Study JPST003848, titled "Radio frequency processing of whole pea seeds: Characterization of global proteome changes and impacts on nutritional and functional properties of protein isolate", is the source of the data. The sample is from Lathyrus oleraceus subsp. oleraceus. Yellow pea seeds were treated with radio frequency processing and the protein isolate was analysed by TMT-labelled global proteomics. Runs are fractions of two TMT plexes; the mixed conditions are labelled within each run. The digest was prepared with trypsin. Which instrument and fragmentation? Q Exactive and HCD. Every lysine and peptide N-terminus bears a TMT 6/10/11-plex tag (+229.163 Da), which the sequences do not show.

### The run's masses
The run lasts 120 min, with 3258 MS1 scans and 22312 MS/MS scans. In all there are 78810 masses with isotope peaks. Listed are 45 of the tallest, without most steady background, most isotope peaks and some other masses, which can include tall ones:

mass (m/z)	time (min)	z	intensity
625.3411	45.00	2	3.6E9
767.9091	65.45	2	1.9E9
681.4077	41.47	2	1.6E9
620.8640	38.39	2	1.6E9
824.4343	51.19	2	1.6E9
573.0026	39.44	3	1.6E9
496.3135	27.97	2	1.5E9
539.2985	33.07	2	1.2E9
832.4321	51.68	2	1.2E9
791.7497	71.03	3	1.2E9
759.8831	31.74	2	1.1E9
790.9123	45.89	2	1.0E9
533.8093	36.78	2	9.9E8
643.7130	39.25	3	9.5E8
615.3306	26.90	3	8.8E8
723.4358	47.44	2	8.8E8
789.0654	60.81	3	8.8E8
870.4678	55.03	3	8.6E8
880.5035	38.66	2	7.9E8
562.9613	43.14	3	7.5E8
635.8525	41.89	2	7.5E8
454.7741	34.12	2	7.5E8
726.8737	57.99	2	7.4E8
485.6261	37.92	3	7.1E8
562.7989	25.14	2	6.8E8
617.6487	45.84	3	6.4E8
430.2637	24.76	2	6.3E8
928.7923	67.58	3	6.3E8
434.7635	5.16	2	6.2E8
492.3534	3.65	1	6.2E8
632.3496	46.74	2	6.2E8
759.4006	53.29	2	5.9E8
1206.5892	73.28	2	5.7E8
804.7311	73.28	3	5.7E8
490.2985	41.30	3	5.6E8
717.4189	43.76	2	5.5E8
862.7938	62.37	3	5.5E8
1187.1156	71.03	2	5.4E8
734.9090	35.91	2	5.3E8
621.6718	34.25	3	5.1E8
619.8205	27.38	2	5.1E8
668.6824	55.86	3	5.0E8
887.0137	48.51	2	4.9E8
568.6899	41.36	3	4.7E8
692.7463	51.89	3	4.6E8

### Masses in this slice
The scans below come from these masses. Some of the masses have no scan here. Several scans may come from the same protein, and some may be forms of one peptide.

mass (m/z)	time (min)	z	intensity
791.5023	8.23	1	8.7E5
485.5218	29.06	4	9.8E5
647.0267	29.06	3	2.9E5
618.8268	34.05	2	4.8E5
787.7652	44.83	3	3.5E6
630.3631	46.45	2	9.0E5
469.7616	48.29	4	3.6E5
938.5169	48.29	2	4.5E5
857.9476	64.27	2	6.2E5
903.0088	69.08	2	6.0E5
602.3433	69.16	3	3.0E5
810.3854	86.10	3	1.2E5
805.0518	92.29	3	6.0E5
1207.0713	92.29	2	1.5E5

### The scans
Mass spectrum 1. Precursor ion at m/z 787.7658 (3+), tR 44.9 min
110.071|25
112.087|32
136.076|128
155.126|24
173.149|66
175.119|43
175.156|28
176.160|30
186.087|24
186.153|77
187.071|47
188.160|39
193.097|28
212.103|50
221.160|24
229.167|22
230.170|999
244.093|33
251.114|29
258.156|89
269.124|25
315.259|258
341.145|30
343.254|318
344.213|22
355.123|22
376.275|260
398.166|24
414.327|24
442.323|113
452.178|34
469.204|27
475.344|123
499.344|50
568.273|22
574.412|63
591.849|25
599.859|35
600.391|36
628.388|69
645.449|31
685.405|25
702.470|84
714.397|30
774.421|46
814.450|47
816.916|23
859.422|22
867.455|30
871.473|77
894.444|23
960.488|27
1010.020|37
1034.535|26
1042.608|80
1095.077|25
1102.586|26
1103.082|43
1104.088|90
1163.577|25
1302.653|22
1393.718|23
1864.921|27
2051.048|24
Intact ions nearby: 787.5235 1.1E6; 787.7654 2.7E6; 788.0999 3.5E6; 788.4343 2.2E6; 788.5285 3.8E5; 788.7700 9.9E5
Peak assignments: 376.28 [y1] | 475.34 [y2] | 574.41 [y3] | 645.45 [y4] | 702.47 [y5] | 1042.61 [y8] | 599.86 [y9^2] | 774.42 [y12^2] | 867.46 [y14^2] | 960.49 [y16^2] | 1010.02 [y17^2] | 343.25 [b1] | 442.32 [b2] | 499.34 [b3] | 628.39 [b4] | 685.41 [b5] | 814.45 [b6] | 871.47 [b7] | 1034.54 [b8] | 1163.58 [b9] | 894.44 [b15^2] | 1302.65 [b10-NH3] | 315.26 [a1] | 414.33 [a2] | 600.39 [a4] | 187.07 [internal GE] | 212.10 [internal PN] | 244.09 [internal NE] | 341.15 [internal PNE] | 398.17 [internal PNEG] | 469.20 [internal PNEGA] | 568.27 [internal PNEGAV] | 112.09 [imm(R-NH3)] | 136.08 [imm(Y)] | 230.17 [cleaved tag]
Candidates: {"IVGEGEGYERPNEGAVVK": "99%"}
Protein: peptidylprolyl isomerase (KIW84_046116, A0A9D4XQM5)

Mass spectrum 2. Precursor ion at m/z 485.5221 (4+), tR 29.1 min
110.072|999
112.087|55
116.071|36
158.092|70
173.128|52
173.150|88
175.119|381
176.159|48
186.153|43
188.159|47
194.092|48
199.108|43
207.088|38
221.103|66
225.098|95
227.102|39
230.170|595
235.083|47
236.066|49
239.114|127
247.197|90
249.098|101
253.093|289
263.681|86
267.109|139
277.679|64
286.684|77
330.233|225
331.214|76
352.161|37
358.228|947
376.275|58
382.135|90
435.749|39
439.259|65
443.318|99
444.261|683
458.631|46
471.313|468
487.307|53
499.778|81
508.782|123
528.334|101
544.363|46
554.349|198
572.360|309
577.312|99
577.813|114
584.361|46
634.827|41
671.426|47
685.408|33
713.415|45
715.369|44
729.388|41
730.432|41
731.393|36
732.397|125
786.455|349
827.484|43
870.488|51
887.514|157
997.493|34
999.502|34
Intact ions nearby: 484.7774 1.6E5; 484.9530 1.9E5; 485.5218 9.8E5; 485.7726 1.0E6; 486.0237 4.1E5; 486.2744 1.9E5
Peak assignments: 175.12 [y1] | 331.21 [y3^2] | 887.51 [y5] | 444.26 [y5^2] | 508.78 [y6^2] | 577.31 [y7^2] | 634.83 [y8^2] | 358.23 [b1] | 471.31 [b2] | 572.36 [b3] | 671.43 [b4] | 786.46 [b5] | 158.09 [y1-NH3] | 870.49 [y5-NH3] | 435.75 [y5-NH3^2] | 499.78 [y6-H2O^2] | 554.35 [b3-H2O] | 330.23 [a1] | 443.32 [a2] | 544.36 [a3] | 199.11 [internal EP-CO] | 225.10 [internal DH-CO] | 227.10 [internal EP] | 239.11 [internal HE-CO] | 249.10 [internal HE-H2O] | 253.09 [internal DH] | 267.11 [internal HE] | 352.16 [internal VDH] | 382.14 [internal DHE] | 487.31 [internal EK] | 584.36 [internal PEK] | 110.07 [imm(H)] | 112.09 [imm(R-NH3)] | 230.17 [cleaved tag] | 577.81 [y7^2 M+1]
Candidates: {"QLTVDHEPEKER": "99%"}
Protein: protein-serine/threonine phosphatase (KIW84_072364, A0A9D4ZU94)

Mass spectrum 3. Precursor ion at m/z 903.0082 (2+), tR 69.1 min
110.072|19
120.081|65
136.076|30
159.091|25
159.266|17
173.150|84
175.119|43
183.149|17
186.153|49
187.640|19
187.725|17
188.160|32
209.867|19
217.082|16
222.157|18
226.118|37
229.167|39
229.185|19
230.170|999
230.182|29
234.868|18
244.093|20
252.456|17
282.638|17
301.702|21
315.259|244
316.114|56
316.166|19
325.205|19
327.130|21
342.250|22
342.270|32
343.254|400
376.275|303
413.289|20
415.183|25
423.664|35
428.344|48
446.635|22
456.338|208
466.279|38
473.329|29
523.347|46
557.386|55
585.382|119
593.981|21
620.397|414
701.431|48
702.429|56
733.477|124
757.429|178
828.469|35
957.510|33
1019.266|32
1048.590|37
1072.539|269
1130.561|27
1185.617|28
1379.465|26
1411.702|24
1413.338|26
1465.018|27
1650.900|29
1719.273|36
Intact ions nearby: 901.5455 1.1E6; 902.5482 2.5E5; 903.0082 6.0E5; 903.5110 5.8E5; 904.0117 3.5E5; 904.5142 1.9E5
Peak assignments: 376.28 [y1] | 523.35 [y2] | 620.40 [y3] | 733.48 [y4] | 1048.59 [y7] | 343.25 [b1] | 456.34 [b2] | 585.38 [b3] | 757.43 [b5] | 828.47 [b6] | 957.51 [b7] | 1072.54 [b8] | 1185.62 [b9] | 315.26 [a1] | 428.34 [a2] | 557.39 [a3] | 244.09 [internal GDA] | 316.11 [internal DAE] | 415.18 [internal IEGD] | 120.08 [imm(F)] | 230.17 [cleaved tag]
Candidates: {"IIEGDAEDLPFK": "99%"}
Protein: MPBQ/MBSQ family SAM-binding methyltransferase profile domain-containing protein (KIW84_061622, A0A9D4W4Q2)

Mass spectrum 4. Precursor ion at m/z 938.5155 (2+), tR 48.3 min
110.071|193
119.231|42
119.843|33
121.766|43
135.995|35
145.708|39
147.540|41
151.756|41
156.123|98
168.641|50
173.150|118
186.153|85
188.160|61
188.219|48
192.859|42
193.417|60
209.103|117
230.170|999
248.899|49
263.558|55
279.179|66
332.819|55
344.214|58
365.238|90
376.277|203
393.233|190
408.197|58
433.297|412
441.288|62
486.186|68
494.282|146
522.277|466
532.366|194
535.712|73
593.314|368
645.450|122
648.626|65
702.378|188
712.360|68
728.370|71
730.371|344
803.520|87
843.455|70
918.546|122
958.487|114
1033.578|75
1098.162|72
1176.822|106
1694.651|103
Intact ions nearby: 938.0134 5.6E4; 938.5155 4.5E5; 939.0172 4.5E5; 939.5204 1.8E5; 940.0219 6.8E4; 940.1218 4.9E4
Peak assignments: 376.28 [y1] | 433.30 [y2] | 532.37 [y3] | 645.45 [y4] | 803.52 [y6] | 918.55 [y7] | 1033.58 [y8] | 393.23 [b1] | 522.28 [b2] | 593.31 [b3] | 730.37 [b4] | 843.46 [b5] | 958.49 [b6] | 712.36 [b4-H2O] | 365.24 [a1] | 494.28 [a2] | 702.38 [a4] | 209.10 [internal AH] | 110.07 [imm(H)] | 230.17 [cleaved tag]
Candidates: {"YEAHLDDGTLVGK": "99%"}
Protein: peptidylprolyl isomerase (KIW84_046116, A0A9D4XQM5)

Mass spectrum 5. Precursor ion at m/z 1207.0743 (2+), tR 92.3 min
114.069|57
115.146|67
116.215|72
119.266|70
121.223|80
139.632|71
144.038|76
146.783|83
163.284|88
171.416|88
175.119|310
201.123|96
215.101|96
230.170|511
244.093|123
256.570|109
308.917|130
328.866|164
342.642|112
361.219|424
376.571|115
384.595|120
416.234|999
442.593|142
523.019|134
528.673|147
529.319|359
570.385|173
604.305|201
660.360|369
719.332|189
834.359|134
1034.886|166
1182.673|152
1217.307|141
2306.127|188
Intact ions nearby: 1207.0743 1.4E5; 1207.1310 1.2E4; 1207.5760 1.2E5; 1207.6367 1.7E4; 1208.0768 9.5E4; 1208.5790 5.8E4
Peak assignments: 175.12 [y1] | 361.22 [y3] | 604.31 [y5] | 719.33 [y6] | 834.36 [y7] | 416.23 [b2] | 529.32 [b3] | 660.36 [b4] | 201.12 [internal SI] | 244.09 [internal QD] | 230.17 [cleaved tag]
Candidates: {"ADIMSIFDDLTQDDQDSVR": "90%"}
Protein: Phosphatase PP2A regulatory subunit A/Splicing factor 3B subunit 1-like HEAT repeat domain-containing protein (KIW84_066139, A0A9D4WGY5)

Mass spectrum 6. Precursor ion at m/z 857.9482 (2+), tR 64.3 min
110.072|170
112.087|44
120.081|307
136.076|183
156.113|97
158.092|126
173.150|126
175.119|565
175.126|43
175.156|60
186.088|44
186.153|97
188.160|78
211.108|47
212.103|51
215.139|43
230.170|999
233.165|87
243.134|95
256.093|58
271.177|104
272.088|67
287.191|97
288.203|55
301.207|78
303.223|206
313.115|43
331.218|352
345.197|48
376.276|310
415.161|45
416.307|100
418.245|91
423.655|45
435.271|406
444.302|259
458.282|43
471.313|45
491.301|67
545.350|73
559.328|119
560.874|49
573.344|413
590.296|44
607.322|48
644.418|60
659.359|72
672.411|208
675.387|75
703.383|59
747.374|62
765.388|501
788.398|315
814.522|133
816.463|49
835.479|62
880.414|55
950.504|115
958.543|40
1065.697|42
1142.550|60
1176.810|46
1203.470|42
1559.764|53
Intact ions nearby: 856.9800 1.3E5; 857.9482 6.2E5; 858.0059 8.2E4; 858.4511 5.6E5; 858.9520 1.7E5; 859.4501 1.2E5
Peak assignments: 175.12 [y1] | 288.20 [y2] | 435.27 [y3] | 607.32 [y5] | 765.39 [y7] | 880.41 [y8] | 1142.55 [y10] | 331.22 [b1] | 444.30 [b2] | 573.34 [b3] | 672.41 [b4] | 835.48 [b5] | 950.50 [b6] | 158.09 [y1-NH3] | 271.18 [y2-NH3] | 418.25 [y3-NH3] | 590.30 [y5-NH3] | 747.37 [y7-H2O] | 303.22 [a1] | 416.31 [a2] | 545.35 [a3] | 644.42 [a4] | 215.14 [internal LE-CO] | 243.13 [internal LE] | 112.09 [imm(R-NH3)] | 120.08 [imm(F)] | 136.08 [imm(Y)] | 230.17 [cleaved tag]
Candidates: {"TLEVYDGTGDFLR": "99%"}
Protein: Peptidase M16C associated domain-containing protein (KIW84_046508, A0A9D4XR61)

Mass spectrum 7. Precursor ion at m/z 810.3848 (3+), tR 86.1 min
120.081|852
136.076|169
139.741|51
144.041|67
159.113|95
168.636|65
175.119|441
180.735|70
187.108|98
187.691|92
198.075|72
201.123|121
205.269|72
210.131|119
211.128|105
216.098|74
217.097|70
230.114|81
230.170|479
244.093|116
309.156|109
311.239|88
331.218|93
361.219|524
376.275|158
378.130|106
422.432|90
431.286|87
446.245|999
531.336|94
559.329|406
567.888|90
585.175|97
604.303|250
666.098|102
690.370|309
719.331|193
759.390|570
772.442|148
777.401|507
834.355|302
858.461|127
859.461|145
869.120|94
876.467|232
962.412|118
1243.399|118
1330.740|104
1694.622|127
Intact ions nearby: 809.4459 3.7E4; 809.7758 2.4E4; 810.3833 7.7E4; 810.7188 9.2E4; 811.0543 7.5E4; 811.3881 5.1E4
Peak assignments: 175.12 [y1] | 361.22 [y3] | 604.30 [y5] | 719.33 [y6] | 834.36 [y7] | 962.41 [y8] | 331.22 [b1] | 446.25 [b2] | 559.33 [b3] | 690.37 [b4] | 777.40 [b5] | 876.47 [b6] | 230.11 [y4-NH3^2] | 759.39 [b5-H2O] | 858.46 [b6-H2O] | 531.34 [a3] | 159.11 [internal SV-CO] | 187.11 [internal SV] | 216.10 [internal QD-CO] | 244.09 [internal QD] | 378.13 [internal FDD] | 120.08 [imm(F)] | 230.17 [cleaved tag]
Candidates: {"TDIMSVFDDLTQDDQDSVR": "99%"}
Protein: a variant or close relative of Phosphatase PP2A regulatory subunit A/Splicing factor 3B subunit 1-like HEAT repeat domain-containing protein (KIW84_066139, A0A9D4WGY5)

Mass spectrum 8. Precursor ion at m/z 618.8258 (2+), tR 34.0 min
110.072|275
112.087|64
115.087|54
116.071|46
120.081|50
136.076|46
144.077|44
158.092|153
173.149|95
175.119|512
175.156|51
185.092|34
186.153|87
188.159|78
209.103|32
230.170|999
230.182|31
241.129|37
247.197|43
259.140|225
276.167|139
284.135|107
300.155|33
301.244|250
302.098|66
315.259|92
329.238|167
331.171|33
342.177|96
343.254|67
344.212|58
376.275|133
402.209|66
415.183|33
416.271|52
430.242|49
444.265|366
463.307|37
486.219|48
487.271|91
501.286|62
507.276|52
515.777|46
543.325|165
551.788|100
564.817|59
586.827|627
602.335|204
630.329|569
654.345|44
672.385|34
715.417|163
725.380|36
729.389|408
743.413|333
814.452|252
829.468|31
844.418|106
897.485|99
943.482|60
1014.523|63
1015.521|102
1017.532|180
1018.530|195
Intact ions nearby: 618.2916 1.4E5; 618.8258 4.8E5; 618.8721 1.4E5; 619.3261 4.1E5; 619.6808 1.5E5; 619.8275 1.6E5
Peak assignments: 175.12 [y1] | 276.17 [y2] | 329.24 [b1] | 444.27 [b2] | 501.29 [b3] | 630.33 [b4] | 743.41 [b5] | 814.45 [b6] | 158.09 [y1-NH3] | 259.14 [y2-NH3] | 430.24 [y4-CH4SO] | 543.33 [y5-CH4SO] | 729.39 [y7-CH4SO] | 844.42 [y8-CH4SO] | 897.49 [b7-CH4SO] | 943.48 [b7-H2O] | 301.24 [a1] | 416.27 [a2] | 602.34 [a4] | 715.42 [a5] | 586.83 [p-CH4SO^2] | 300.16 [internal GEL] | 302.10 [internal DGE] | 415.18 [internal DGEL] | 112.09 [imm(R-NH3)] | 230.17 [cleaved tag]
Candidates: {"VDGELAM[Oxidation]TR": "99%"}
Protein: protein-serine/threonine phosphatase (KIW84_072364, A0A9D4ZU94)

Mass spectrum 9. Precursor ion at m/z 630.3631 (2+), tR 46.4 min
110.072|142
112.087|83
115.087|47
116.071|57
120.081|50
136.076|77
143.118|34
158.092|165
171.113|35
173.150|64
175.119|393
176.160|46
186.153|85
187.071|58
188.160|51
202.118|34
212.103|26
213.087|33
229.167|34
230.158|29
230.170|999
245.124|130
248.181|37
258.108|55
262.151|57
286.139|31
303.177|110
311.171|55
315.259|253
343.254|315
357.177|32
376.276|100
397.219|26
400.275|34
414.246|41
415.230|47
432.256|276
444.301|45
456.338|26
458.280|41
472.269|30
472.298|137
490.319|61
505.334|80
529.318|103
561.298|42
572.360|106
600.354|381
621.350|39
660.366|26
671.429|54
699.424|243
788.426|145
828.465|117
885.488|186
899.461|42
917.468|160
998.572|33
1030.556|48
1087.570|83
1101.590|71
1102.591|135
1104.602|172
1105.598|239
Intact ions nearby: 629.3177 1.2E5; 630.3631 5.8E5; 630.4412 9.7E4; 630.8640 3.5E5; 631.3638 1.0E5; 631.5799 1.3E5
Peak assignments: 175.12 [y1] | 262.15 [y2] | 432.26 [y4] | 561.30 [y5] | 660.37 [y6] | 788.43 [y8] | 917.47 [y9] | 343.25 [b1] | 472.30 [b2] | 529.32 [b3] | 600.35 [b4] | 699.42 [b5] | 828.47 [b6] | 885.49 [b7] | 998.57 [b8] | 158.09 [y1-NH3] | 245.12 [y2-NH3] | 414.25 [y4-H2O] | 415.23 [y4-NH3] | 899.46 [y9-H2O] | 315.26 [a1] | 444.30 [a2] | 572.36 [a4] | 671.43 [a5] | 621.35 [p-H2O^2] | 143.12 [internal AV-CO] | 171.11 [internal AV] | 187.07 [internal EG] | 258.11 [internal EGA] | 286.14 [internal VEG] | 357.18 [internal EGAV] | 112.09 [imm(R-NH3)] | 230.17 [cleaved tag]
Candidates: {"IEGAVEGLSR": "99%"}
Protein: Nudix hydrolase 3 (KIW84_040839, A0A9D4X8K8)

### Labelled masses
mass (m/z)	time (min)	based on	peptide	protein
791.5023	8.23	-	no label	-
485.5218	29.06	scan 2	QLTVDHEPEKER	protein-serine/threonine phosphatase (A0A9D4ZU94)
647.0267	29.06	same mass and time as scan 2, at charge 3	QLTVDHEPEKER	protein-serine/threonine phosphatase (A0A9D4ZU94)
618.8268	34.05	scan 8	VDGELAM[Oxidation]TR	protein-serine/threonine phosphatase (A0A9D4ZU94)
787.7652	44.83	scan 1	IVGEGEGYERPNEGAVVK	peptidylprolyl isomerase (A0A9D4XQM5)
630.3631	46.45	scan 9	IEGAVEGLSR	Nudix hydrolase 3 (A0A9D4X8K8)
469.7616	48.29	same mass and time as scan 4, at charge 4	YEAHLDDGTLVGK	peptidylprolyl isomerase (A0A9D4XQM5)
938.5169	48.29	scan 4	YEAHLDDGTLVGK	peptidylprolyl isomerase (A0A9D4XQM5)
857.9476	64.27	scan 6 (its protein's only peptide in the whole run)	TLEVYDGTGDFLR	Peptidase M16C associated domain-containing protein (A0A9D4XR61) (rests on one peptide)
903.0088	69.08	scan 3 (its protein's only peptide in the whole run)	IIEGDAEDLPFK	MPBQ/MBSQ family SAM-binding methyltransferase profile domain-containing protein (A0A9D4W4Q2) (rests on one peptide)
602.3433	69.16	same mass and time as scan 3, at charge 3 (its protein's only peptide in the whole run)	IIEGDAEDLPFK	MPBQ/MBSQ family SAM-binding methyltransferase profile domain-containing protein (A0A9D4W4Q2) (rests on one peptide)
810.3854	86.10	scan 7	TDIMSVFDDLTQDDQDSVR	a variant or close relative of Phosphatase PP2A regulatory subunit A/Splicing factor 3B subunit 1-like HEAT repeat domain-containing protein (A0A9D4WGY5)
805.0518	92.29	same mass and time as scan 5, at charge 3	ADIMSIFDDLTQDDQDSVR	Phosphatase PP2A regulatory subunit A/Splicing factor 3B subunit 1-like HEAT repeat domain-containing protein (A0A9D4WGY5)
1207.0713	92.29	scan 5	ADIMSIFDDLTQDDQDSVR	Phosphatase PP2A regulatory subunit A/Splicing factor 3B subunit 1-like HEAT repeat domain-containing protein (A0A9D4WGY5)

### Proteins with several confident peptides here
- Scans 1 and 4: 2 peptides of peptidylprolyl isomerase (KIW84_046116, A0A9D4XQM5). These scans cover residues 181-193 and 278-295 of its 575 residues.
- Scans 2 and 8: 2 peptides of protein-serine/threonine phosphatase (KIW84_072364, A0A9D4ZU94). These scans cover residues 199-210 and 230-238 of its 320 residues.
- Scans 5 and 7: 2 peptides of Phosphatase PP2A regulatory subunit A/Splicing factor 3B subunit 1-like HEAT repeat domain-containing protein (KIW84_066139, A0A9D4WGY5) or of its close relatives.